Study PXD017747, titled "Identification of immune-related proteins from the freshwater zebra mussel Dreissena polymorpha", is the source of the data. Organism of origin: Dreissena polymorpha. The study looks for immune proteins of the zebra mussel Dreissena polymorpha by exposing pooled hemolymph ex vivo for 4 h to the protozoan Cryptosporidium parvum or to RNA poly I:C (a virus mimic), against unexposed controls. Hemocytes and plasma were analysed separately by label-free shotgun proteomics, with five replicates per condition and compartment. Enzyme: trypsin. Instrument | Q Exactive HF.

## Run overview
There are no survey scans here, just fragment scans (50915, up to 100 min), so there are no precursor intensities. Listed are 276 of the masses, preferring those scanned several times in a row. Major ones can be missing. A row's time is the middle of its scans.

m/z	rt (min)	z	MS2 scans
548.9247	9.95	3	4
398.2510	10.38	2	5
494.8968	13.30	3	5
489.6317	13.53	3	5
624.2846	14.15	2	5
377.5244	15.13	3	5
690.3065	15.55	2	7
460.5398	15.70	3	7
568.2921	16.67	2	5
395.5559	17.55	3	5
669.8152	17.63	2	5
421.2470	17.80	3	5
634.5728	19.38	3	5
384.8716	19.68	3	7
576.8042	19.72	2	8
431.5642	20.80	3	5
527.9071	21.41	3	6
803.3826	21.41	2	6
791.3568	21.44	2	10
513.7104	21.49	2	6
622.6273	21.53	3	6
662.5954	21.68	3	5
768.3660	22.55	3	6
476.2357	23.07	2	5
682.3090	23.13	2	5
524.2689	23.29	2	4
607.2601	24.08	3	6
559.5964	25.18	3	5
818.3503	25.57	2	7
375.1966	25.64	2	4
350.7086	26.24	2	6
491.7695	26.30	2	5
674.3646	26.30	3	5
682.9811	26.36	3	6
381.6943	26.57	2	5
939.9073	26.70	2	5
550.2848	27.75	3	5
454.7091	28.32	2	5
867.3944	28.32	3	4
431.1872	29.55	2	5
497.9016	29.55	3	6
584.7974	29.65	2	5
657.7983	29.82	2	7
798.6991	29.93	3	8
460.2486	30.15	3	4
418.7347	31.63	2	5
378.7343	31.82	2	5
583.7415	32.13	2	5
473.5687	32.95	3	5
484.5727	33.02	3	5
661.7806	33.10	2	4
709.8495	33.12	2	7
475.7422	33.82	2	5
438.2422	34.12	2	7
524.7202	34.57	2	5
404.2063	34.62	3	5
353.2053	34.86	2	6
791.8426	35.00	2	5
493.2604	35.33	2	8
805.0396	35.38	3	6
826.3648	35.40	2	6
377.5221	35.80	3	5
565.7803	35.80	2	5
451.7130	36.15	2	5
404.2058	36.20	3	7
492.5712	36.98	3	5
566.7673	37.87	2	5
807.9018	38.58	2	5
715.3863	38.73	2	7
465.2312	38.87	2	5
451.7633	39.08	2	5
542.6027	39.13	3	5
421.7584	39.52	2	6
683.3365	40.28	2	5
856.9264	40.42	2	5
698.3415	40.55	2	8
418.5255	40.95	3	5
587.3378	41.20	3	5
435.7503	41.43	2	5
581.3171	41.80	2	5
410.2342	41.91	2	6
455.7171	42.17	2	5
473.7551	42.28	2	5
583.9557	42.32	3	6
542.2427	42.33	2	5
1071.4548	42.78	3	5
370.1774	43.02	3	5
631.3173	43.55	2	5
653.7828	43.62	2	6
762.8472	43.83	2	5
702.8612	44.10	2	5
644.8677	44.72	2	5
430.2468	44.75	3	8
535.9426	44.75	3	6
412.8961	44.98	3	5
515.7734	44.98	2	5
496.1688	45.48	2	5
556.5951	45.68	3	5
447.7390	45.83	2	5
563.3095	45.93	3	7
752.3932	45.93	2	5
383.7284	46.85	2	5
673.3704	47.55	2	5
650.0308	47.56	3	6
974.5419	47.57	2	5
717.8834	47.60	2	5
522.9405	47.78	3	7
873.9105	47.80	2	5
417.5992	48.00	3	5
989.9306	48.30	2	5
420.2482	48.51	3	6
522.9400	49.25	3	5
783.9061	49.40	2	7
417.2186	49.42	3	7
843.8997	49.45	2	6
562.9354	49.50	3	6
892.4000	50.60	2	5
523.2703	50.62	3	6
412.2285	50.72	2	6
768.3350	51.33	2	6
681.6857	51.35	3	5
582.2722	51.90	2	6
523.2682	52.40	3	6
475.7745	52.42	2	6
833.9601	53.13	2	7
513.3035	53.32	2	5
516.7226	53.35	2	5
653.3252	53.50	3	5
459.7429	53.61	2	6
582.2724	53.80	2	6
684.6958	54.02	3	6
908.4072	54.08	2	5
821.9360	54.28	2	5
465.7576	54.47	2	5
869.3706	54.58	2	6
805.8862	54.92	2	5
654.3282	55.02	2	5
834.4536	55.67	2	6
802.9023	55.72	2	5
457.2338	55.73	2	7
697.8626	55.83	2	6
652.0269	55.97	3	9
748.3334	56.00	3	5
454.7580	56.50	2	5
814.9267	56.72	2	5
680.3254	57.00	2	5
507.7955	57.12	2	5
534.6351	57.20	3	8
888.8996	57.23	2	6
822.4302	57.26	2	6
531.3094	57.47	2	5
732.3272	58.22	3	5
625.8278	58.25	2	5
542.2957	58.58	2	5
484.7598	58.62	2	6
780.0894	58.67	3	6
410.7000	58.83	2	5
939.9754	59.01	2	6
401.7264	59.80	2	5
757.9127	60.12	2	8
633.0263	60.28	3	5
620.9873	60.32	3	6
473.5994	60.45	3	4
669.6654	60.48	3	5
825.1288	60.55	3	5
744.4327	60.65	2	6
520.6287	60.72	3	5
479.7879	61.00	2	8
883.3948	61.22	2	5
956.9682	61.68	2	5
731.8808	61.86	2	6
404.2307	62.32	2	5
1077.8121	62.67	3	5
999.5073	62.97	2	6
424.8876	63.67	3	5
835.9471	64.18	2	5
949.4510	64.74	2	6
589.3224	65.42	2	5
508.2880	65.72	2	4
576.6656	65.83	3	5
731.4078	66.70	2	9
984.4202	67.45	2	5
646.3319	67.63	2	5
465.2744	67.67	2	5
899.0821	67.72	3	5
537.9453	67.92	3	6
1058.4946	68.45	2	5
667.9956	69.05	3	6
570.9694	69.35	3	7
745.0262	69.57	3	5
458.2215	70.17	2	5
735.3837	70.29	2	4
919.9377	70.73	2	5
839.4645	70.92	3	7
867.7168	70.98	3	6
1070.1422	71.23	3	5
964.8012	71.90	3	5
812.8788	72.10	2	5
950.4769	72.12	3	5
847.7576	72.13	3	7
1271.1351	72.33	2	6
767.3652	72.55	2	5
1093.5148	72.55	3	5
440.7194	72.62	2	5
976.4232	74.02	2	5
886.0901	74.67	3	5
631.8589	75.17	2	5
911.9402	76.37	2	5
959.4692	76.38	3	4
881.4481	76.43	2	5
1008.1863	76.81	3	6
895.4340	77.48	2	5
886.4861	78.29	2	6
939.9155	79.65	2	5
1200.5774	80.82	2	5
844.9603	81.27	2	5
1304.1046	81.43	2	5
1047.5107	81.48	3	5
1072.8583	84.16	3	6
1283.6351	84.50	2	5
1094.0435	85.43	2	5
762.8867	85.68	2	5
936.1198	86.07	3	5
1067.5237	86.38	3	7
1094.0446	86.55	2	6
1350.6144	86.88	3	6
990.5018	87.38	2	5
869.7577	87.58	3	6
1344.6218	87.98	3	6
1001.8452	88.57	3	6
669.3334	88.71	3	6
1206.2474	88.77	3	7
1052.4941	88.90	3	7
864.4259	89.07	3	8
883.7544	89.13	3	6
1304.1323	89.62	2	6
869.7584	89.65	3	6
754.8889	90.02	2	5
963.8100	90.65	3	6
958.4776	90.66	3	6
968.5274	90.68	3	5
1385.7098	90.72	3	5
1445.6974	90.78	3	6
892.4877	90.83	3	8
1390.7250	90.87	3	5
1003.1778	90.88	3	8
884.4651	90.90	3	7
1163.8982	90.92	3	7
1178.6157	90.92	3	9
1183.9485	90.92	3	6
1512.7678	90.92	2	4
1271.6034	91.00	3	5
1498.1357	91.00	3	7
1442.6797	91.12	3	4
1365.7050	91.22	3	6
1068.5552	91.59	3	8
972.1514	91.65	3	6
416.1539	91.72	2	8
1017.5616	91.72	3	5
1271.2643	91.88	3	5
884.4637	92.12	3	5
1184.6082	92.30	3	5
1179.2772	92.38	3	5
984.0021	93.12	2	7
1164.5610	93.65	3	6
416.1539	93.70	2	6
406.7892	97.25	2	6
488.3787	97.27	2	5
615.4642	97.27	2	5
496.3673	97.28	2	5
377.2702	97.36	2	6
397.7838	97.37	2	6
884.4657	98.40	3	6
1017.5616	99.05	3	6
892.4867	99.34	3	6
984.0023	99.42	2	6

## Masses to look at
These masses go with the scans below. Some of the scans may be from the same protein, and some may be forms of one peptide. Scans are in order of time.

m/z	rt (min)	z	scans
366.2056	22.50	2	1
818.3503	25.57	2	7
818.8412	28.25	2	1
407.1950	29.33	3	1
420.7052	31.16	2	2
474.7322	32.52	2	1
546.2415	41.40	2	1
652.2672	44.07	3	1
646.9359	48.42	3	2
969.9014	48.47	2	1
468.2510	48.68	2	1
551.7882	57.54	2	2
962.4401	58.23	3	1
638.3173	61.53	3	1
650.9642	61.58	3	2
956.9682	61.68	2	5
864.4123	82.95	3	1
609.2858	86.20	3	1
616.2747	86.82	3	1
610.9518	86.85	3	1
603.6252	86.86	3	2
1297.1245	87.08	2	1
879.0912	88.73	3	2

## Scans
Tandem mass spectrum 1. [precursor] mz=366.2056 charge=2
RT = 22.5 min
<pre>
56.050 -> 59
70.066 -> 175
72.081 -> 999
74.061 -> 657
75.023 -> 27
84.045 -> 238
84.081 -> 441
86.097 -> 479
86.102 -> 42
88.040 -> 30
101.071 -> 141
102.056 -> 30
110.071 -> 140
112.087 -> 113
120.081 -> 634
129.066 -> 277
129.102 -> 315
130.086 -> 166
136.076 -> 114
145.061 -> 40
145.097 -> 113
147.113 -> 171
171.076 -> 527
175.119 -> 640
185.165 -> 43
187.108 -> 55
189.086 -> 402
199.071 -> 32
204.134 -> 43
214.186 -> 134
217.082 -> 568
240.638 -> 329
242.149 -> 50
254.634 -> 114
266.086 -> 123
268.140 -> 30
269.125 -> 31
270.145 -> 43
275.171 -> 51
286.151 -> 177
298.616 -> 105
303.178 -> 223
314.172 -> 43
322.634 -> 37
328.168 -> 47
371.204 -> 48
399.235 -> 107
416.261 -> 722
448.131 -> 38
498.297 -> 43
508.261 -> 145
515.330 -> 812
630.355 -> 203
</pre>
Interpretation: not identified

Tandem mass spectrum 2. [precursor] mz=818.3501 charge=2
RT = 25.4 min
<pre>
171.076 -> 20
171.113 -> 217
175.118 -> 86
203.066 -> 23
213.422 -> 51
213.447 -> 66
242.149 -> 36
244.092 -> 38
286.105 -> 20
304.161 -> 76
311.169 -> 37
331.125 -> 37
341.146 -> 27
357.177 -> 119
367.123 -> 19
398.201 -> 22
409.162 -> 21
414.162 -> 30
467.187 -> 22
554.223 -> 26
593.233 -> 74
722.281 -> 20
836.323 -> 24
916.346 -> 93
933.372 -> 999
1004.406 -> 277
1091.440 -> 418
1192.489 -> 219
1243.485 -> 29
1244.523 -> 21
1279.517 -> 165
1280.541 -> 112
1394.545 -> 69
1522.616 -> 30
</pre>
Interpretation: IGADSTSAPNEC(cam)EER, 99%
Protein: Sushi domain-containing protein (DPMN_152131, A0A9D4J3L5)
Fragment ions: y7 at 933.372, y9 at 1091.440, y8 at 1004.406, y10 at 1192.489, b2 at 171.113, y11 at 1279.517, b4 at 357.177, y7-NH3 at 916.346, y1 at 175.118, y2 at 304.161, y4 at 593.233, y12 at 1394.545, internal NE at 244.092, internal GADS at 331.125, b3 at 242.149, y14 at 1522.616, internal PNE at 341.146, y6 at 836.323, internal DS at 203.066, y7^2 at 467.187, y5 at 722.281

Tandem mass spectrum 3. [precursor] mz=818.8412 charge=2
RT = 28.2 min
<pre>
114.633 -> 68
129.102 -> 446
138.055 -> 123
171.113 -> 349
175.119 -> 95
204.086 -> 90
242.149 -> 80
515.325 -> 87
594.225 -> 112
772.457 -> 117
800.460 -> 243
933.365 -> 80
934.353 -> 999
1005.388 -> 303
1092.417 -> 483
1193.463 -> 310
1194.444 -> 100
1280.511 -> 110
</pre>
Compared with scan 2, the neutral mass is about 0.98 Da heavier. Recurring here: that scan's b2, b3 and y1. Moved by the same mass: that scan's y7 to 934.353, y8 to 1005.388, y9 to 1092.417, y10 to 1193.463, y11 to 1280.511.
Interpretation: IGADSTSAPN(deam)EC(cam)EER, 90%
Protein: Sushi domain-containing protein (DPMN_152131, A0A9D4J3L5)
Fragment ions: y7 at 934.353, y9 at 1092.417, b2 at 171.113, y10 at 1193.463, y8 at 1005.388, y11 at 1280.511, y1 at 175.119, b3 at 242.149

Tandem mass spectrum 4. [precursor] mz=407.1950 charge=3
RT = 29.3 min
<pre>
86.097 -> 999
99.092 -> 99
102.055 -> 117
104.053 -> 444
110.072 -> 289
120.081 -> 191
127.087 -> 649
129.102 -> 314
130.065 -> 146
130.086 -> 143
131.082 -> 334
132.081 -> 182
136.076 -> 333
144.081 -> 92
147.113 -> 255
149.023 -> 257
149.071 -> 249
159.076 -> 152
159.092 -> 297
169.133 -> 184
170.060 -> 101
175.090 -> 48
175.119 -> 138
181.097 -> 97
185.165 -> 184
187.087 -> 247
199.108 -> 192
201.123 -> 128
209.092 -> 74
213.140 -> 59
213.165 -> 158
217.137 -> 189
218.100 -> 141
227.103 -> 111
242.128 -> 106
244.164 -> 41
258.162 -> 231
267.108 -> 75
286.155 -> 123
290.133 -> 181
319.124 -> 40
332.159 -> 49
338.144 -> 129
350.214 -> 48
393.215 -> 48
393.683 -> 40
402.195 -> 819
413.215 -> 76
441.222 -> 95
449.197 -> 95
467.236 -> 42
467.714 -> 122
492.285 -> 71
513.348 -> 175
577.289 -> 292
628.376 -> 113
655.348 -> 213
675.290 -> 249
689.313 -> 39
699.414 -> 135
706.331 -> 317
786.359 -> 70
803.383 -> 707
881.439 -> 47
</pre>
Interpretation: VWMPENC(cam)RK, 99%
Protein: Metalloendopeptidase (DPMN_132826, A0A9D4FVU7)
Fragment ions: y6^2 at 402.195, y6 at 803.383, imm M at 104.053, y5 at 706.331, y1-H2O at 129.102, imm W at 159.092, y4 at 577.289, y1 at 147.113, a2 at 258.162, y1-NH3 at 130.086, b2 at 286.155, y7^2 at 467.714, imm E at 102.055, y6-NH3 at 786.359, y6-NH3^2 at 393.683

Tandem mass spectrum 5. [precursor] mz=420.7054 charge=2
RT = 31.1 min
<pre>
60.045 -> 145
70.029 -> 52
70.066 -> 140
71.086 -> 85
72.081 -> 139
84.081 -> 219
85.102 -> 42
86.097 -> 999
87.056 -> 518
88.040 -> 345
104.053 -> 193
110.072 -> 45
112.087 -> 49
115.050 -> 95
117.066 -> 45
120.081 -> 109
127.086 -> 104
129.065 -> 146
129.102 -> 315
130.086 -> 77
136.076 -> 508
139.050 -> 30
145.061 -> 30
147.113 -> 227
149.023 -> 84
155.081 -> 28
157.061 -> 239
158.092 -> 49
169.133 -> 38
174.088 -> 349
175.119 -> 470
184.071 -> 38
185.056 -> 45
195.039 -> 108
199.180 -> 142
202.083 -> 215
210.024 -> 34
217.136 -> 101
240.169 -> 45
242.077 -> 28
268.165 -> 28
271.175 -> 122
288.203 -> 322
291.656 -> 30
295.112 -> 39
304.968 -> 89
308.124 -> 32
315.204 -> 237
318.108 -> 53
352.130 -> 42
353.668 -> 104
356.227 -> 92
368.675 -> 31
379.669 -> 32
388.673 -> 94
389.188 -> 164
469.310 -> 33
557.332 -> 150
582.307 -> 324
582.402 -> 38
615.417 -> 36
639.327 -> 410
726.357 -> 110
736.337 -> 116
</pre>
Interpretation: NSGYMLR, 95%
Protein: Metalloendopeptidase (DPMN_132826, A0A9D4FVU7)
Fragment ions: imm L/I at 86.097, a1 at 87.056, imm Y at 136.076, y1 at 175.119, y5 at 639.327, a2 at 174.088, y4 at 582.307, y2 at 288.203, b2 at 202.083, imm M at 104.053, imm S at 60.045, y2-NH3 at 271.175, y6 at 726.357, imm R-NH3 at 112.087, y1-NH3 at 158.092, internal SG-CO at 117.066, b2-NH3 at 185.056, internal GYM at 352.130, internal YM at 295.112, b2-H2O at 184.071, internal SGY at 308.124, y4^2 at 291.656, internal SG at 145.061, b3-NH3 at 242.077

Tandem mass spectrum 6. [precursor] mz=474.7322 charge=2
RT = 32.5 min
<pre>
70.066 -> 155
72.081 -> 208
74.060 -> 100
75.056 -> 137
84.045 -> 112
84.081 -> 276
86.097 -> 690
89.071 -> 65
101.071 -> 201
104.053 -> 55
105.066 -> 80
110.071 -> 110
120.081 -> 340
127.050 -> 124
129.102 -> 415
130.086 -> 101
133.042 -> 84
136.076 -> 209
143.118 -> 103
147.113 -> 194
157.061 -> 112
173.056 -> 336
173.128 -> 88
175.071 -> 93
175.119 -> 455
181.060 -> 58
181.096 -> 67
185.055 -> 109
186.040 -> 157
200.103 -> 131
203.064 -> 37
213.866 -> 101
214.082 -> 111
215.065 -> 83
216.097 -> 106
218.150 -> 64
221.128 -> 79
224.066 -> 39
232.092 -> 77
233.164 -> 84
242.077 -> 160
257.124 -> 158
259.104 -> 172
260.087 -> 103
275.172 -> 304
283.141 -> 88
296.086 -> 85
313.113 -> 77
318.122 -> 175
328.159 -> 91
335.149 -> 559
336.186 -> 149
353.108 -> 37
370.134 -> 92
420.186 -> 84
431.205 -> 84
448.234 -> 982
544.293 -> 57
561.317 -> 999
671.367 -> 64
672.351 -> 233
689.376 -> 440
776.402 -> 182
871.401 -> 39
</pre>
Interpretation: GN(deam)SQLLC(cam)R, 98%
Protein: Sushi domain-containing protein (DPMN_152131, A0A9D4J3L5)
Fragment ions: y4 at 561.317, y3 at 448.234, imm L/I at 86.097, y2 at 335.149, y1 at 175.119, y5 at 689.376, b2 at 173.056, y5-NH3 at 672.351, imm Q at 101.071, y6 at 776.402, y2-NH3 at 318.122, b3-H2O at 242.077, imm Q-NH3 at 84.045, internal SQ at 216.097, b3 at 260.087, b4-H2O at 370.134, y3-NH3 at 431.205, imm C(cam) at 133.042, a3 at 232.092, y4-NH3 at 544.293

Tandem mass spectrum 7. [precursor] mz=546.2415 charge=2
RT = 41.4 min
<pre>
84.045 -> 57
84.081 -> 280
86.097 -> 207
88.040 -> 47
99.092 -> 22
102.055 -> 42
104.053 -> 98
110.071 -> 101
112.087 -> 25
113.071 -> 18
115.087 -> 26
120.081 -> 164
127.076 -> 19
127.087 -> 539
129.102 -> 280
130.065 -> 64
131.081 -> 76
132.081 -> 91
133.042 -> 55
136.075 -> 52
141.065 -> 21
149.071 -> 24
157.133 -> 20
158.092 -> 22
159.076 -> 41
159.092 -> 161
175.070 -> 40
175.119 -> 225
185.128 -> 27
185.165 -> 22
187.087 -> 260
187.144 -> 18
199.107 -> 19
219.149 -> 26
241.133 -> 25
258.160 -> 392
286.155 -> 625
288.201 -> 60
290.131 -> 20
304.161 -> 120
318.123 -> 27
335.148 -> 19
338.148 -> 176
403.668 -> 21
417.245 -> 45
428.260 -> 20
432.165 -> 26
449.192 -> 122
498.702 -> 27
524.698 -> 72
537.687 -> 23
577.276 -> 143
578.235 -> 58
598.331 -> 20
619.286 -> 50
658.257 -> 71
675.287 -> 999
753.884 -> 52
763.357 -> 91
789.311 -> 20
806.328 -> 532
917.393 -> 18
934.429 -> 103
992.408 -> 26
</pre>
Relative to scan 4, this peptide measures about 128.09 Da lighter. Shared peaks include scan 4's b2. Shifted by that mass, divided by the ion's charge: that scan's y4 to 449.192 (y3 here), y5 to 578.235 (y4 here), y6 to 675.287 (y5 here), y6^2 to 338.148 (y5^2 here), y7^2 to 403.668 (y6^2 here).
Interpretation: VWMPENC(cam)R, 99%
Protein: Metalloendopeptidase (DPMN_132826, A0A9D4FVU7)
Fragment ions: y5 at 675.287, b2 at 286.155, y6 at 806.328, a2 at 258.160, y1 at 175.119, y5^2 at 338.148, imm W at 159.092, y3 at 449.192, imm M at 104.053, y5-NH3 at 658.257, y4 at 578.235, imm E-H2O at 84.045, imm C(cam) at 133.042, imm E at 102.055, y2-NH3 at 318.123, y7 at 992.408, y3-NH3 at 432.165, imm R-NH3 at 112.087, y1-NH3 at 158.092, y6^2 at 403.668, y2 at 335.148

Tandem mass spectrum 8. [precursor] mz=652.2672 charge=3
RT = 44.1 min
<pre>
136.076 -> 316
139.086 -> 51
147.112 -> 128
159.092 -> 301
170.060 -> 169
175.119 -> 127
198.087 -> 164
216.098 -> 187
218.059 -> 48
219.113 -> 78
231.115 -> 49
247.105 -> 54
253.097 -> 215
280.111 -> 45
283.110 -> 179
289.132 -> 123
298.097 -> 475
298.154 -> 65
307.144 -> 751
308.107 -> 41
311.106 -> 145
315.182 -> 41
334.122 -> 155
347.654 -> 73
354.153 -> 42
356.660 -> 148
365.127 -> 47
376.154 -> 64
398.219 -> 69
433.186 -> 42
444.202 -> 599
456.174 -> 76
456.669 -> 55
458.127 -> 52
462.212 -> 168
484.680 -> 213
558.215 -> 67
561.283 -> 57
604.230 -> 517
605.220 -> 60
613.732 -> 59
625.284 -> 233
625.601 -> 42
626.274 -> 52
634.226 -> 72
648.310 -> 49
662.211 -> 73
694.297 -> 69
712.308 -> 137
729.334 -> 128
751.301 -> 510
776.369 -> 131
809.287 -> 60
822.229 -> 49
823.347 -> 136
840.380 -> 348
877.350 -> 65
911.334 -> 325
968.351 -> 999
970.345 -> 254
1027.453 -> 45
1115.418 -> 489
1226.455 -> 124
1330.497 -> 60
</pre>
Interpretation: KWM(ox)YSQFGC(cam)FC(cam)HC(cam)K, 99%
Protein: Sushi domain-containing protein (DPMN_152131, A0A9D4J3L5)
Fragment ions: y7 at 968.351, y2 at 307.144, y3 at 444.202, y4 at 604.230, y5 at 751.301, y8 at 1115.418, internal C(cam)H at 298.097, b6 at 840.380, y6 at 911.334, imm Y at 136.076, imm W at 159.092, b4 at 625.284, y7^2 at 484.680, internal SQ at 216.098, internal M(ox)Y-CO at 283.110, b3 at 462.212, internal SQ-H2O at 198.087, internal WM(ox) at 334.122, b5^2 at 356.660, internal M(ox)Y at 311.106, b5 at 712.308, b6-NH3 at 823.347, b6-CH4SO at 776.369, y1 at 147.112, y9-NH3 at 1226.455, y2-H2O at 289.132, y6^2 at 456.174, b5-H2O^2 at 347.654, b5-H2O at 694.297, b3-CH4SO at 398.219, y8^2 at 558.215, b2-NH3 at 298.154, y5^2 at 376.154, y10 at 1330.497, y9-NH3^2 at 613.732, b4-CH4SO at 561.283, internal C(cam)HC(cam) at 458.127, b5-CH4SO at 648.310, internal GC(cam) at 218.059, internal FGC(cam) at 365.127, internal C(cam)F-CO at 280.111, b2 at 315.182, internal C(cam)F at 308.107

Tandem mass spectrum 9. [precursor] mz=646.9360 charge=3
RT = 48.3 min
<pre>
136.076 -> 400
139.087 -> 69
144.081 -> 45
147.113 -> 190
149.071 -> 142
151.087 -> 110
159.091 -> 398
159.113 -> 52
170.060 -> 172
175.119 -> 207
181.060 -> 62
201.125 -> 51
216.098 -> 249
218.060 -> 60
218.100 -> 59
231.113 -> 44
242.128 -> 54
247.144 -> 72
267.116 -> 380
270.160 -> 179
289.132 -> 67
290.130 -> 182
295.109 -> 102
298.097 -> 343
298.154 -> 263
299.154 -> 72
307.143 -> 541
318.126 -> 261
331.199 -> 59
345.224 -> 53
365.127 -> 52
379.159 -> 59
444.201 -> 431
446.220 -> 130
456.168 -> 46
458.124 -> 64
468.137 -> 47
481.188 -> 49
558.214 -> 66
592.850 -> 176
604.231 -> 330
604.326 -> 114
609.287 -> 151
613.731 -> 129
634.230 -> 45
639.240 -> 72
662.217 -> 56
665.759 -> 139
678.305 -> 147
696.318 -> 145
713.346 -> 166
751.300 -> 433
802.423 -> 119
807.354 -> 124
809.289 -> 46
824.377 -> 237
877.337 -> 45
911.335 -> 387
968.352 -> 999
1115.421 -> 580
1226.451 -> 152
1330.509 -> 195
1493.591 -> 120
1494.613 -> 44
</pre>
Against scan 8, this peptide measures about 15.99 Da lighter. Shared peaks include that scan's y4, y5, y6, y6^2, y7, y8, y8^2 and y10. Moved by the same mass: that scan's b3 to 446.220, b4 to 609.287, b5 to 696.318, b6 to 824.377.
Interpretation: KWMYSQFGC(cam)FC(cam)HC(cam)K, 99%
Protein: Sushi domain-containing protein (DPMN_152131, A0A9D4J3L5)
Fragment ions: y7 at 968.352, y8 at 1115.421, y2 at 307.143, y5 at 751.300, y3 at 444.201, imm Y at 136.076, imm W at 159.091, y6 at 911.335, internal MY-CO at 267.116, internal C(cam)H at 298.097, y4 at 604.231, b2-NH3 at 298.154, internal WM at 318.126, internal SQ at 216.098, b6 at 824.377, y10 at 1330.509, y1 at 147.113, internal WM-CO at 290.130, y9-NH3 at 1226.451, b4 at 609.287, b5-H2O at 678.305, b5 at 696.318, y10^2 at 665.759, b3 at 446.220, y9-NH3^2 at 613.731, b6-NH3 at 807.354, internal MY at 295.109, y2-H2O at 289.132, y8^2 at 558.214, internal C(cam)HC(cam) at 458.124, internal GC(cam) at 218.060, internal YSQ at 379.159, internal FGC(cam) at 365.127, internal WMY at 481.188, internal C(cam)FC(cam) at 468.137, y6^2 at 456.168

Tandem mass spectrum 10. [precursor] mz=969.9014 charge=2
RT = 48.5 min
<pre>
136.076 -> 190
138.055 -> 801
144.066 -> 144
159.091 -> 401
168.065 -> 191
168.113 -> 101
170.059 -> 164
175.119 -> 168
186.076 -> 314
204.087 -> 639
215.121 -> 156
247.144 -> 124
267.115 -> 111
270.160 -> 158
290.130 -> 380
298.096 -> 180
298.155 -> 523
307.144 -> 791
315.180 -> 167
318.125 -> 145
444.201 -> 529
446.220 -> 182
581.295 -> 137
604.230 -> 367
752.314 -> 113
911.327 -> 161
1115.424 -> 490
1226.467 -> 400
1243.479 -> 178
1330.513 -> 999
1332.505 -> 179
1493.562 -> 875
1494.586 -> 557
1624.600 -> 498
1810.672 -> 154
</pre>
The same neutral mass as scan 9, in a different charge state and at about the same time. The peaks in common include scan 9's b3, y2, y3, y4, y6, y8 and y10.
Interpretation: KWMYSQFGC(cam)FC(cam)HC(cam)K, 99%
Protein: Sushi domain-containing protein (DPMN_152131, A0A9D4J3L5)
Fragment ions: y10 at 1330.513, y11 at 1493.562, y2 at 307.144, y3 at 444.201, b2-NH3 at 298.155, y12 at 1624.600, y8 at 1115.424, imm W at 159.091, y9-NH3 at 1226.467, internal WM-CO at 290.130, y4 at 604.230, imm Y at 136.076, b3 at 446.220, internal C(cam)H at 298.096, y9 at 1243.479, b2 at 315.180, y6 at 911.327, y13 at 1810.672, internal WM at 318.125

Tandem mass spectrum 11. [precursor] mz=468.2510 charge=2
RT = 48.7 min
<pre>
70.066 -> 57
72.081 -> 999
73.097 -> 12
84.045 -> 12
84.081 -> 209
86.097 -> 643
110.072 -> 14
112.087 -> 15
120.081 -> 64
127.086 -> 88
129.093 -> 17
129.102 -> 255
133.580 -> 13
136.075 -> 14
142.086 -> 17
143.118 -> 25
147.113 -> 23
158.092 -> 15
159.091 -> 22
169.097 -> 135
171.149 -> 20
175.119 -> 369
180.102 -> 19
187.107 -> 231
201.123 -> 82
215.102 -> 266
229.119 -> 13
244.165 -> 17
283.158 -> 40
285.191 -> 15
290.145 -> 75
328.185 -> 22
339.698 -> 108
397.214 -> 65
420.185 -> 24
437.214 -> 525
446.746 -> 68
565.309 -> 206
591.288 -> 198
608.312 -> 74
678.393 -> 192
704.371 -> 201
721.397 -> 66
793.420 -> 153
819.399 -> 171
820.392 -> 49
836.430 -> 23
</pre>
Interpretation: VDLK(carb)FDR, 55% or (carb)-VDLKFDR, 35%
Protein: Sushi domain-containing protein (DPMN_152131, A0A9D4J3L5)
Fragment ions (best match): imm V at 72.081, imm L/I at 86.097, y3 at 437.214, y1 at 175.119, b2 at 215.102, a2 at 187.107, y5-NH3 at 704.371, y4-NH3 at 591.288, y6-NH3 at 819.399, internal DL-CO at 201.123, y2 at 290.145, y4 at 608.312, y5 at 721.397, imm F at 120.081, y3-NH3 at 420.185, y6 at 836.430, b3 at 328.185, imm R-NH3 at 112.087, y1-NH3 at 158.092, internal LK(carb) at 285.191, internal DL at 229.119

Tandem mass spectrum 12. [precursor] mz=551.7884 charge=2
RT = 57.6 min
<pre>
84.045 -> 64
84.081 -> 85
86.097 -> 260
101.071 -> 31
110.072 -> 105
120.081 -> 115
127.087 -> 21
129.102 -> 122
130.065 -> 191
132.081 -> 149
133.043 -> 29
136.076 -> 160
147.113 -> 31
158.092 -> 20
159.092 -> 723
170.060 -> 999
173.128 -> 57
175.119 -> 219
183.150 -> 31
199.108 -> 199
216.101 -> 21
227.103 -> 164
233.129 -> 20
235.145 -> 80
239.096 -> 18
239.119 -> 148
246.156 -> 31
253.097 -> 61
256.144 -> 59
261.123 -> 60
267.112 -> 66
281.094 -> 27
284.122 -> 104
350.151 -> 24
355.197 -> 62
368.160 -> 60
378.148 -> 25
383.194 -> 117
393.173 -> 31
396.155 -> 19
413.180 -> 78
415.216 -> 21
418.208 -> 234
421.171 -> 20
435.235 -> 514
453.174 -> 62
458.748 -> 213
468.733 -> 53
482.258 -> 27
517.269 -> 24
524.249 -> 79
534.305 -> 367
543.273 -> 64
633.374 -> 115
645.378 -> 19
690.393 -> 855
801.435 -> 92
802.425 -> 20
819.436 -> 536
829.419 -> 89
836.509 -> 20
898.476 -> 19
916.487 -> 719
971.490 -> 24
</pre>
Interpretation: WPEGVVPYR, 99%
Protein: Metalloendopeptidase (DPMN_132826, A0A9D4FVU7)
Fragment ions: y6 at 690.393, imm W at 159.092, y8 at 916.487, y7 at 819.436, y3 at 435.235, y4 at 534.305, y3-NH3 at 418.208, y1 at 175.119, y8^2 at 458.748, internal PE-CO at 199.108, internal PE at 227.103, imm Y at 136.076, internal PEGV at 383.194, y5 at 633.374, internal PEG at 284.122, y7-H2O at 801.435, b3 at 413.180, p-NH3^2 at 543.273, imm E-H2O at 84.045, internal PY at 261.123, a2 at 256.144, internal PEGVV at 482.258, y1-NH3 at 158.092, internal PY-CO at 233.129, y8-H2O at 898.476

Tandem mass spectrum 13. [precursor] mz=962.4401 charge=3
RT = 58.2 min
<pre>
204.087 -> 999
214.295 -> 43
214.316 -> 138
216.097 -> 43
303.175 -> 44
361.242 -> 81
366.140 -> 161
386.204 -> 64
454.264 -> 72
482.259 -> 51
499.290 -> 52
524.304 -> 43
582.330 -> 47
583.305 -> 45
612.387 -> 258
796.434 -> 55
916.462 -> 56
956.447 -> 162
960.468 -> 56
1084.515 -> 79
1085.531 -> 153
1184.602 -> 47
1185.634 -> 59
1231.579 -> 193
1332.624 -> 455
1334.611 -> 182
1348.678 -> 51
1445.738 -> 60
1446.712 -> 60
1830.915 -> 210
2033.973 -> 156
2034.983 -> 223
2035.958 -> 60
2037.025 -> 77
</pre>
Interpretation: IGTNITFQC(cam)NTGYTLK plus an N-glycan near 1054 Da; its composition is open, 90%
Protein: Sushi domain-containing protein (DPMN_152131, A0A9D4J3L5)
Fragment ions: ox HexNAc at 204.087, y11 at 1332.624, Y1 iso1 at 2034.983, Y0 at 1830.915, y10 at 1231.579, y8 at 956.447, ox HexHexNAc at 366.140, Y1 at 2033.973, y3 at 361.242, y9 at 1084.515, b4 at 386.204, y12 at 1445.738, y7 at 796.434, b5 at 499.290, b5-NH3 at 482.259, b6-H2O at 582.330, b6-NH3 at 583.305, internal TN at 216.097, y4 at 524.304

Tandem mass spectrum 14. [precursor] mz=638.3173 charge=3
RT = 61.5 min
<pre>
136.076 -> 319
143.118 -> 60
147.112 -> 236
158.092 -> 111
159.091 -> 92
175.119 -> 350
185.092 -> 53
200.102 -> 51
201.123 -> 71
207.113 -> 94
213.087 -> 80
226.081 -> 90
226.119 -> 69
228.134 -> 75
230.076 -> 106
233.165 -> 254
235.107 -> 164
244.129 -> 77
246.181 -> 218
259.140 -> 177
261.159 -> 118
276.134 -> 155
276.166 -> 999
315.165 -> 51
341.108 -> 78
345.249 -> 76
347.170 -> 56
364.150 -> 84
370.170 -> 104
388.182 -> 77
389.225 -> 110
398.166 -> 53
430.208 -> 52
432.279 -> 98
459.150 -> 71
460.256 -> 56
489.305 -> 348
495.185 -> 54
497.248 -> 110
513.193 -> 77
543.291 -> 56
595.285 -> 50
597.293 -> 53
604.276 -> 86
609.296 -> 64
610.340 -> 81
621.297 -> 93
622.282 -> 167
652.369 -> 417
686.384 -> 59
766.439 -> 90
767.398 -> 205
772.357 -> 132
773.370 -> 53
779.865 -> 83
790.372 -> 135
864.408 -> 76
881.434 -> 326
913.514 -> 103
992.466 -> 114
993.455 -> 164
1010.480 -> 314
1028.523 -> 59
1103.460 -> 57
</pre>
Interpretation: IFQATDGGIENDYGSVVK, 99%
Protein: Sushi domain-containing protein (DPMN_152131, A0A9D4J3L5)
Fragment ions: y6 at 652.369, y5 at 489.305, y8 at 881.434, imm Y at 136.076, y9 at 1010.480, a2 at 233.165, y1 at 147.112, y2 at 246.181, y7 at 767.398, y9-NH3 at 993.455, internal FQ at 276.134, b8 at 790.372, b8-H2O at 772.357, b2 at 261.159, y9-H2O at 992.466, internal ND at 230.076, y4 at 432.279, internal GSV at 244.129, y3 at 345.249, y8-NH3 at 864.408, internal GGI at 228.134, internal GSV-H2O at 226.119, b4 at 460.256, internal FQA at 347.170, b5-H2O at 543.291, internal QA at 200.102

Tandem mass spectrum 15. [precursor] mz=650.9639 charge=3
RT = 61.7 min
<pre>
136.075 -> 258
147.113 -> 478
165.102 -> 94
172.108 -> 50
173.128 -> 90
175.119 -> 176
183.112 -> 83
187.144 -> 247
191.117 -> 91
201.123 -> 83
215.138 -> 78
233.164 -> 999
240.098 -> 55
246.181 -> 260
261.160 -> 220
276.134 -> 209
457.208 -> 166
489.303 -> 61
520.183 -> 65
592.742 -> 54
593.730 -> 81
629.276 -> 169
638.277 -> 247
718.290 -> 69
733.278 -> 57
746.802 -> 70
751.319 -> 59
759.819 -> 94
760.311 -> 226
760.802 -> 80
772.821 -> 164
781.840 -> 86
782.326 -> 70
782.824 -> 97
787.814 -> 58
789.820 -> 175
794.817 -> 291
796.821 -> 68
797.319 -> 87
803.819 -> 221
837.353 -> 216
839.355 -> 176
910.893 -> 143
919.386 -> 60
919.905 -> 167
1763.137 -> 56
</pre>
Interpretation: IFQATDGGIENDYGSVVK with a calcium ion in place of two protons (+37.947 Da); the site is not settled, 40% or anything else, 60%
Protein: Sushi domain-containing protein (DPMN_152131, A0A9D4J3L5), if the peptide is right
Fragment ions: a2 at 233.164, y1 at 147.113, y2 at 246.181, imm Y at 136.075, y12^2 at 638.277, b2 at 261.160, y16-NH3^2 at 837.353, internal FQ at 276.134, y12-H2O^2 at 629.276, y15-H2O^2 at 772.821, y17-NH3^2 at 910.893, y3^2 at 173.128, y15^2 at 781.840, y5 at 489.303, y8 at 919.386

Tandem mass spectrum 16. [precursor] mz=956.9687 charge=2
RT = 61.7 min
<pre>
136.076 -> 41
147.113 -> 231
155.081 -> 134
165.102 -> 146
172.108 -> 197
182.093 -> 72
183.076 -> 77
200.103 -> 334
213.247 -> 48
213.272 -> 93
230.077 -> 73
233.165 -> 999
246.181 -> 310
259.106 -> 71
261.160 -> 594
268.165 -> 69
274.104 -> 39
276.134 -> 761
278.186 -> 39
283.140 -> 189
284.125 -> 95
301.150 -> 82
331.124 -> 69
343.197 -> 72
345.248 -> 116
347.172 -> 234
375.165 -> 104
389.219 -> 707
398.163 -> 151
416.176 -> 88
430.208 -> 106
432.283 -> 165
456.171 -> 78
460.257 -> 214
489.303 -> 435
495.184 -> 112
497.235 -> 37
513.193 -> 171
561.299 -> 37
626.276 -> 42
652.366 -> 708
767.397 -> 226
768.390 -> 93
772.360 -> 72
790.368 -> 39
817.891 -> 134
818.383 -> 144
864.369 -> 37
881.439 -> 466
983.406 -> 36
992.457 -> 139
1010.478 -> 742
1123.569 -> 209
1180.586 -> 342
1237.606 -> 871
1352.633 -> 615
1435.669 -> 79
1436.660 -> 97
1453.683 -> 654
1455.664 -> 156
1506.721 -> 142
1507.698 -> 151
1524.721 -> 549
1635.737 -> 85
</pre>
The same neutral mass as scan 14, in a different charge state and at about the same time. Recurring here: that scan's y2, y3, y4, y5, y6, y7, y8 and y9.
Interpretation: IFQATDGGIENDYGSVVK, 99%
Protein: Sushi domain-containing protein (DPMN_152131, A0A9D4J3L5)
Fragment ions: a2 at 233.165, y12 at 1237.606, internal FQ at 276.134, y9 at 1010.478, y6 at 652.366, b3 at 389.219, y14 at 1453.683, y13 at 1352.633, b2 at 261.160, y15 at 1524.721, y8 at 881.439, y5 at 489.303, y11 at 1180.586, internal QA at 200.103, y2 at 246.181, internal FQA at 347.172, y1 at 147.113, y7 at 767.397, b4 at 460.257, y10 at 1123.569, internal QA-CO at 172.108, internal QAT-H2O at 283.140, y4 at 432.283, y15-NH3 at 1507.698, y16-NH3^2 at 818.383, y15-H2O at 1506.721, y9-H2O at 992.457, y16-H2O^2 at 817.891, y3 at 345.248, y14-NH3 at 1436.660, internal QATD at 416.176, y16-NH3 at 1635.737, internal QAT at 301.150, y14-H2O at 1435.669, internal ND at 230.077, internal GSVV at 343.197, b8-H2O at 772.360, internal TDGG at 331.124, imm Y at 136.076, internal TDG at 274.104, b8 at 790.368, b5 at 561.299, y9-NH3^2 at 497.235

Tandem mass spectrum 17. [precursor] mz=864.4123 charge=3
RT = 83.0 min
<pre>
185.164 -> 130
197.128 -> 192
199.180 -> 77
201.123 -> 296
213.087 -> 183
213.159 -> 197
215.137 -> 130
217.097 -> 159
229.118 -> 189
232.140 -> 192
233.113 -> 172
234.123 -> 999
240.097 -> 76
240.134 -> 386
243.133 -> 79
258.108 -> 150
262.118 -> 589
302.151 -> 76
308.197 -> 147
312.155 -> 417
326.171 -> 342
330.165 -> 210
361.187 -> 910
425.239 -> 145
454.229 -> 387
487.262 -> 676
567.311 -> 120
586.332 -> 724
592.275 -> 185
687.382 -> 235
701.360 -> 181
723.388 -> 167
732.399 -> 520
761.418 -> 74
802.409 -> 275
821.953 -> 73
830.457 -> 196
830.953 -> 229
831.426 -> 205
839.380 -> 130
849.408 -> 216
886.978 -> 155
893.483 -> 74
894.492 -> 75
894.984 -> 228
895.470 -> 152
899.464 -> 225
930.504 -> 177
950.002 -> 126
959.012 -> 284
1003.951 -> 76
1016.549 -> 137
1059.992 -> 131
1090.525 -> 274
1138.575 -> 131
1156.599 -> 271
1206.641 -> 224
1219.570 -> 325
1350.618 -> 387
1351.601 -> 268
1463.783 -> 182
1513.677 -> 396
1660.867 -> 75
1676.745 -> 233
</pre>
Interpretation: DFVLLDT(-h2o)LYYM(ox)EC(cam)KTDVPNTR, 15% or DFVLLD(-h2o)TLYYM(ox)EC(cam)KTDVPNTR, 10% or D(-h2o)FVLLDTLYYM(ox)EC(cam)KTDVPNTR, 10% or anything else, 65%
Protein: Sushi domain-containing protein (DPMN_152131, A0A9D4J3L5), if the peptide is right
Fragment ions (best match): y5 at 586.332, y4 at 487.262, y10 at 1219.570, y7 at 802.409, y9 at 1090.525, y6 at 701.360, y8 at 930.504

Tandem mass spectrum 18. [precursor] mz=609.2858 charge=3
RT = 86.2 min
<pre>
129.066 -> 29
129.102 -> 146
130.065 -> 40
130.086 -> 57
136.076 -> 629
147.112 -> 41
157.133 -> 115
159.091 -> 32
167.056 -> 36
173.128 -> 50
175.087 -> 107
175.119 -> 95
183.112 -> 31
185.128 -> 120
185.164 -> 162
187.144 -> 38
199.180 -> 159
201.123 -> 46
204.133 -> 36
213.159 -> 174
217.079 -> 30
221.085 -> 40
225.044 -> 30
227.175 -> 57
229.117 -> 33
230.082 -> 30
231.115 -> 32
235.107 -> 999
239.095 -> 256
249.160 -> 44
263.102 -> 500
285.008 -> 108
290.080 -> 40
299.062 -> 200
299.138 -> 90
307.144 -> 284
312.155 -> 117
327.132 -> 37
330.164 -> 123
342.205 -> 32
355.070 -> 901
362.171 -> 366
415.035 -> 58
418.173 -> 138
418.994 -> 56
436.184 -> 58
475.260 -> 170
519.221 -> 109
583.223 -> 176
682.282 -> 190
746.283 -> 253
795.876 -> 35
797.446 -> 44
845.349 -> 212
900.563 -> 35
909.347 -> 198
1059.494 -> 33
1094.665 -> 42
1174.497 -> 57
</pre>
Interpretation: DFVLLDTLYYM(ox)EC(cam)K, 99%
Protein: Sushi domain-containing protein (DPMN_152131, A0A9D4J3L5)
Fragment ions: a2 at 235.107, imm Y at 136.076, b2 at 263.102, b3 at 362.171, y2 at 307.144, y5 at 746.283, y6-CH4SO at 845.349, y6 at 909.347, y5-CH4SO at 682.282, y4 at 583.223, internal VL at 213.159, b4 at 475.260, internal VL-CO at 185.164, internal LL-CO at 199.180, y1-H2O at 129.102, y3-H2O at 418.173, internal LDT at 330.164, internal LDT-H2O at 312.155, y4-CH4SO at 519.221, internal YY-CO at 299.138, y3 at 436.184, internal LL at 227.175, y1-NH3 at 130.086, internal LD-CO at 201.123, y1 at 147.112, internal EC(cam) at 290.080, internal YY at 327.132, internal LD at 229.117

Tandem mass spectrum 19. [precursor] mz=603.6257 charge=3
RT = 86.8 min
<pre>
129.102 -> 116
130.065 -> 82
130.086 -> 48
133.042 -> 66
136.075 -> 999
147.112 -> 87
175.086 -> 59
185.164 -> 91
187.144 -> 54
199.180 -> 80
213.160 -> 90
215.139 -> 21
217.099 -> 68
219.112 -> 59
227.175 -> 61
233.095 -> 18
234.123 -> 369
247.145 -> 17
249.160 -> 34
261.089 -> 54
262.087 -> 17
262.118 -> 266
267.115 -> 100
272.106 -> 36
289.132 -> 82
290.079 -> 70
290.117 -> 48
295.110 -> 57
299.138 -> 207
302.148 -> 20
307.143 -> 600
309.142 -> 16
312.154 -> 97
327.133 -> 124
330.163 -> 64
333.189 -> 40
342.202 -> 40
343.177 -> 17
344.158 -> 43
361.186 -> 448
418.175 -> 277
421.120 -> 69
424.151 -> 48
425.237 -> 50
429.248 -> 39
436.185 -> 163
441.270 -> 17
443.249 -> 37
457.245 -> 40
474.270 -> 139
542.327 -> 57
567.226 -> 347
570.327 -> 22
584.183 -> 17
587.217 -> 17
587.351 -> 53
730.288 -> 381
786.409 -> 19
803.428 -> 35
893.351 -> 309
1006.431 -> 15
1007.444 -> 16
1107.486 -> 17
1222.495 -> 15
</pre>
Interpretation: NFVLLDTLYYMEC(cam)K, 99%
Protein: a variant or close relative of Sushi domain-containing protein (DPMN_152131, A0A9D4J3L5)
Fragment ions: imm Y at 136.075, y2 at 307.143, b3 at 361.186, y5 at 730.288, a2 at 234.123, y4 at 567.226, y6 at 893.351, y3-H2O at 418.175, b2 at 262.118, internal YY-CO at 299.138, y3 at 436.185, b4 at 474.270, internal YY at 327.133, y1-H2O at 129.102, internal YM-CO at 267.115, internal LDT-H2O at 312.154, internal VL-CO at 185.164, internal VL at 213.160, y1 at 147.112, y2-H2O at 289.132, internal LL-CO at 199.180, internal EC(cam) at 290.079, internal MEC(cam) at 421.120, imm C(cam) at 133.042, internal LDT at 330.163, internal LL at 227.175, internal YM at 295.110, internal TL-CO at 187.144, internal ME at 261.089, b5 at 587.351, internal YME at 424.151, y1-NH3 at 130.086, y2-NH3 at 290.117, b3-NH3 at 344.158, a3 at 333.189, b4-NH3 at 457.245, internal LLD at 342.202, internal LLDT at 443.249, b7 at 803.428, b5-NH3 at 570.327, internal TL at 215.139, b7-NH3 at 786.409, internal ME-CO at 233.095, internal VLLD at 441.270, y8 at 1107.486, internal FV at 247.145, internal EC(cam)-CO at 262.087, internal YMEC(cam) at 584.183, b3-H2O at 343.177, internal YYME at 587.217, y7 at 1006.431

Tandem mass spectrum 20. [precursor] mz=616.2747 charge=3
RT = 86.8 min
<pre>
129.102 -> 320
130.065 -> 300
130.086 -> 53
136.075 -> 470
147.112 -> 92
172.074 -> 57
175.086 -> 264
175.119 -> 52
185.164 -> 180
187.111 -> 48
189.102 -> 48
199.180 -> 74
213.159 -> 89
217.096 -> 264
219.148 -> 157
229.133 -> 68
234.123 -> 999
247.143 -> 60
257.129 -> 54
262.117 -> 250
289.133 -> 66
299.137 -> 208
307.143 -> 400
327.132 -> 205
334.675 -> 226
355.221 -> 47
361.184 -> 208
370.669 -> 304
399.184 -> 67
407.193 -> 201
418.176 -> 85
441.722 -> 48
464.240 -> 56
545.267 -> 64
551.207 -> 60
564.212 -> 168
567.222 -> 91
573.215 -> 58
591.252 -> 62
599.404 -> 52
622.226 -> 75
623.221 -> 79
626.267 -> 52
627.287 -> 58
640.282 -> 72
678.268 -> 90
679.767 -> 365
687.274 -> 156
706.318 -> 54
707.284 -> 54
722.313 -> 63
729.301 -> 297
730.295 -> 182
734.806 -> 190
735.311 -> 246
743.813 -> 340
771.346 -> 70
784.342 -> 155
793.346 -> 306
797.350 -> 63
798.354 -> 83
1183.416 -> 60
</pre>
Compared with scan 19, this peptide measures about 37.95 Da heavier. The peaks in common include that scan's b2, b3, y1, y2, y4 and y5.
Interpretation: NFVLLDTLYYMEC(cam)K with a calcium ion in place of two protons (+37.947 Da); the site is not settled, 90%
Protein: a variant or close relative of Sushi domain-containing protein (DPMN_152131, A0A9D4J3L5)
Fragment ions: a2 at 234.123, imm Y at 136.075, y2 at 307.143, y11^2 at 743.813, y1-H2O at 129.102, y12^2 at 793.346, b2 at 262.117, y11-NH3^2 at 735.311, internal YY-CO at 299.137, b3 at 361.184, internal YY at 327.132, y11-H2O^2 at 734.806, y5 at 730.295, internal VL-CO at 185.164, internal FV-CO at 219.148, y10^2 at 687.274, y12-H2O^2 at 784.342, y1 at 147.112, y4 at 567.222, y10-H2O^2 at 678.268, internal VL at 213.159, y3-H2O at 418.176, y9-NH3^2 at 622.226, y2-H2O at 289.133, b6-H2O at 722.313, internal FV at 247.143, y1-NH3 at 130.086

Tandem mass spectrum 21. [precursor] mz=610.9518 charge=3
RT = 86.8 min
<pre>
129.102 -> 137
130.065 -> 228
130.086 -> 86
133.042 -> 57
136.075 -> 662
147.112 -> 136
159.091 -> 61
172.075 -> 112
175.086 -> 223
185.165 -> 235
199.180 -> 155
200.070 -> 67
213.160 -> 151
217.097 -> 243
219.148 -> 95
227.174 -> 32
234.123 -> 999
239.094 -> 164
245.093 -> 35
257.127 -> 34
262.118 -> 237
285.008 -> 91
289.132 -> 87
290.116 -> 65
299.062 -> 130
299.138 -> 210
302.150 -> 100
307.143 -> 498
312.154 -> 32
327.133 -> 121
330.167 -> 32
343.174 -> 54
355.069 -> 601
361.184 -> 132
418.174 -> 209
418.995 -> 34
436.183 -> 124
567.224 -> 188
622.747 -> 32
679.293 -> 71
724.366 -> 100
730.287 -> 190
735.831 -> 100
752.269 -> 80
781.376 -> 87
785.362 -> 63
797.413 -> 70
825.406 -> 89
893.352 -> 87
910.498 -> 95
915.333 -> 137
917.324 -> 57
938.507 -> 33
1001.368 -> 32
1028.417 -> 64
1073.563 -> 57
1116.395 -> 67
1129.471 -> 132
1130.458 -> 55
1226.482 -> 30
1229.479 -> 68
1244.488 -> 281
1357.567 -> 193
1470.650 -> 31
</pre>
Against scan 19, this peptide measures about 21.98 Da heavier. Shared peaks include that scan's b2, b3, y1, y2, y3, y4, y5 and y6. Moved by the same mass: that scan's b7 to 825.406.
Interpretation: NFVLLDTLYYMEC(cam)K + a sodium ion in place of a proton (+21.982 Da) (site open), 90%
Protein: a variant or close relative of Sushi domain-containing protein (DPMN_152131, A0A9D4J3L5)
Fragment ions: a2 at 234.123, imm Y at 136.075, y2 at 307.143, y9 at 1244.488, b2 at 262.118, internal VL-CO at 185.165, internal YY-CO at 299.138, y3-H2O at 418.174, y10 at 1357.567, y5 at 730.287, y4 at 567.224, internal LL-CO at 199.180, internal VL at 213.160, y1-H2O at 129.102, y1 at 147.112, b3 at 361.184, y3 at 436.183, internal YY at 327.133, b6 at 724.366, y11^2 at 735.831, a8 at 910.498, b7 at 825.406, y2-H2O at 289.132, y6 at 893.352, y1-NH3 at 130.086, y10^2 at 679.293, a7 at 797.413, y2-NH3 at 290.116, y12^2 at 785.362, imm C(cam) at 133.042, b3-H2O at 343.174, b2-NH3 at 245.093, b8 at 938.507, internal LL at 227.174, y9^2 at 622.747, y11 at 1470.650, y9-H2O at 1226.482

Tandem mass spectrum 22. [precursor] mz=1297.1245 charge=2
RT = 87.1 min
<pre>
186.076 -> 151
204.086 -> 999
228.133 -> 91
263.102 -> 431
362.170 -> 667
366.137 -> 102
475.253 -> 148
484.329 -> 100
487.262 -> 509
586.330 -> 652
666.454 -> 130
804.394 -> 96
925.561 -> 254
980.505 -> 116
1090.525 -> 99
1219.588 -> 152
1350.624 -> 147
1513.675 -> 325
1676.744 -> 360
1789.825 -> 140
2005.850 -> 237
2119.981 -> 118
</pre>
Against scan 18, the neutral mass is about 767.40 Da heavier. Recurring here: scan 18's b2, b3 and b4. Moved by the same mass: scan 18's y4 to 1350.624 (y11 here), y5 to 1513.675 (y12 here), y6 to 1676.744 (y13 here).
Interpretation: DFVLLDTLYYMEC(cam)KTDVPNTR, 99%
Protein: Sushi domain-containing protein (DPMN_152131, A0A9D4J3L5)
Fragment ions: b3 at 362.170, y5 at 586.330, y4 at 487.262, b2 at 263.102, y13 at 1676.744, y12 at 1513.675, y10 at 1219.588, b4 at 475.253, y11 at 1350.624, y14 at 1789.825, y9 at 1090.525

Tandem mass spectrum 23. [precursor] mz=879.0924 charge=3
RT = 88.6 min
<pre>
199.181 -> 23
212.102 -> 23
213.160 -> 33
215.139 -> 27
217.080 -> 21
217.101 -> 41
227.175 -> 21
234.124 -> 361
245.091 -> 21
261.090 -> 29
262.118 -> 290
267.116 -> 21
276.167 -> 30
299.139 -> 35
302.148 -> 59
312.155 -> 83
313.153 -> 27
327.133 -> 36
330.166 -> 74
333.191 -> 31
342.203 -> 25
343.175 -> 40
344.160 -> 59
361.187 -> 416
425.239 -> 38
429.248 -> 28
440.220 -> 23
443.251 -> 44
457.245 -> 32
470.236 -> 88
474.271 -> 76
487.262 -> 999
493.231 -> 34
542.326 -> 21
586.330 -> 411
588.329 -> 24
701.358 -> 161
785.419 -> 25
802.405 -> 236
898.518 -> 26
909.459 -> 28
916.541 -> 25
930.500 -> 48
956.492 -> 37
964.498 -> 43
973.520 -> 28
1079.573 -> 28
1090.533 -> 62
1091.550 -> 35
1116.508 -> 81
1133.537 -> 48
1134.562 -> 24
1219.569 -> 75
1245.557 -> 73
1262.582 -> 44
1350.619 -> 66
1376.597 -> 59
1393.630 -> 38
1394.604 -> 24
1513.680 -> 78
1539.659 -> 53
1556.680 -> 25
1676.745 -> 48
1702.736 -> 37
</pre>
Compared with scan 19, the neutral mass is about 826.40 Da heavier. The peaks in common include scan 19's b2, b3 and b4. Moved by the same mass: that scan's y2 to 1133.537 (y9 here), y3 to 1262.582 (y10 here), y4 to 1393.630 (y11 here), y5 to 1556.680 (y12 here).
Interpretation: NFVLLDTLYYMEC(cam)K(carb)TDVPNTR, 90%
Protein: a variant or close relative of Sushi domain-containing protein (DPMN_152131, A0A9D4J3L5)
Fragment ions: y4 at 487.262, b3 at 361.187, y5 at 586.330, a2 at 234.124, b2 at 262.118, y7 at 802.405, y6 at 701.358, y4-NH3 at 470.236, internal DVP at 312.155, y9-NH3 at 1116.508, b4 at 474.271, internal LDT at 330.166, y10-NH3 at 1245.557, b3-NH3 at 344.160, y11-NH3 at 1376.597, y12-NH3 at 1539.659, y9 at 1133.537, internal LLDT at 443.251, y10 at 1262.582, b3-H2O at 343.175, y11 at 1393.630, internal YY at 327.133, internal YY-CO at 299.139, internal DTLY at 493.231, internal VL at 213.160, b4-NH3 at 457.245, a3 at 333.191, y2 at 276.167, internal ME at 261.090, b9 at 1079.573, internal TL at 215.139, internal PNT at 313.153, b7-H2O at 785.419, y12 at 1556.680, internal LLD at 342.203, internal LYY at 440.220, internal PN at 212.102, internal LL-CO at 199.181, internal LL at 227.175, b2-NH3 at 245.091, internal DT at 217.080

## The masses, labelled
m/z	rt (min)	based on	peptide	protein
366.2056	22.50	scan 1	unlabelled	-
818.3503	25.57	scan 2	IGADSTSAPNEC(cam)EER	Sushi domain-containing protein (A0A9D4J3L5)
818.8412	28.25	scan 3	IGADSTSAPN(deam)EC(cam)EER	Sushi domain-containing protein (A0A9D4J3L5)
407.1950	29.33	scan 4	VWMPENC(cam)RK	Metalloendopeptidase (A0A9D4FVU7)
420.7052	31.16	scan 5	NSGYMLR	Metalloendopeptidase (A0A9D4FVU7)
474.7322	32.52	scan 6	GN(deam)SQLLC(cam)R	Sushi domain-containing protein (A0A9D4J3L5)
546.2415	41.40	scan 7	VWMPENC(cam)R	Metalloendopeptidase (A0A9D4FVU7)
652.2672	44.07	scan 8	KWM(ox)YSQFGC(cam)FC(cam)HC(cam)K	Sushi domain-containing protein (A0A9D4J3L5)
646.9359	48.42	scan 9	KWMYSQFGC(cam)FC(cam)HC(cam)K	Sushi domain-containing protein (A0A9D4J3L5)
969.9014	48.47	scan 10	KWMYSQFGC(cam)FC(cam)HC(cam)K	Sushi domain-containing protein (A0A9D4J3L5)
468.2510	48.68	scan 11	VDLK(carb)FDR (site uncertain)	Sushi domain-containing protein (A0A9D4J3L5)
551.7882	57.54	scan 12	WPEGVVPYR	Metalloendopeptidase (A0A9D4FVU7)
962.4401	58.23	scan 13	IGTNITFQC(cam)NTGYTLK plus an N-glycan near 1054 Da; its composition is open	Sushi domain-containing protein (A0A9D4J3L5)
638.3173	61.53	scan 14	IFQATDGGIENDYGSVVK	Sushi domain-containing protein (A0A9D4J3L5)
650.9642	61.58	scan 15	IFQATDGGIENDYGSVVK plus a calcium ion in place of two protons (+37.947 Da), site not determined (only a guess)	Sushi domain-containing protein (A0A9D4J3L5), if the peptide is right
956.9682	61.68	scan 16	IFQATDGGIENDYGSVVK	Sushi domain-containing protein (A0A9D4J3L5)
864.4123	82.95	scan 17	DFVLLDT(-h2o)LYYM(ox)EC(cam)KTDVPNTR (only a guess)	Sushi domain-containing protein (A0A9D4J3L5), if the peptide is right
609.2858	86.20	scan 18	DFVLLDTLYYM(ox)EC(cam)K	Sushi domain-containing protein (A0A9D4J3L5)
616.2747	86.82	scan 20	NFVLLDTLYYMEC(cam)K and a calcium ion in place of two protons (+37.947 Da), position not fixed by the fragments	a variant or close relative of Sushi domain-containing protein (A0A9D4J3L5)
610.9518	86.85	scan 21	NFVLLDTLYYMEC(cam)K and a sodium ion in place of a proton (+21.982 Da), position not fixed by the fragments	a variant or close relative of Sushi domain-containing protein (A0A9D4J3L5)
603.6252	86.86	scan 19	NFVLLDTLYYMEC(cam)K	a variant or close relative of Sushi domain-containing protein (A0A9D4J3L5)
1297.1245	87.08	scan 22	DFVLLDTLYYMEC(cam)KTDVPNTR	Sushi domain-containing protein (A0A9D4J3L5)
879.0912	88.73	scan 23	NFVLLDTLYYMEC(cam)K(carb)TDVPNTR	a variant or close relative of Sushi domain-containing protein (A0A9D4J3L5)

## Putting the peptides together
- Scans 2, 3, 6, 8, 9, 10, 11, 13, 14, 16, 18, 19, 20, 21, 22 and 23: 10 peptides of Sushi domain-containing protein (DPMN_152131, A0A9D4J3L5) or of its close relatives. Scans 15 and 17 may belong here too.
- Scans 4, 5, 7 and 12: 4 peptides of Metalloendopeptidase (DPMN_132826, A0A9D4FVU7). These scans cover residues 131-139, 481-489 and 743-749 of its 758 residues.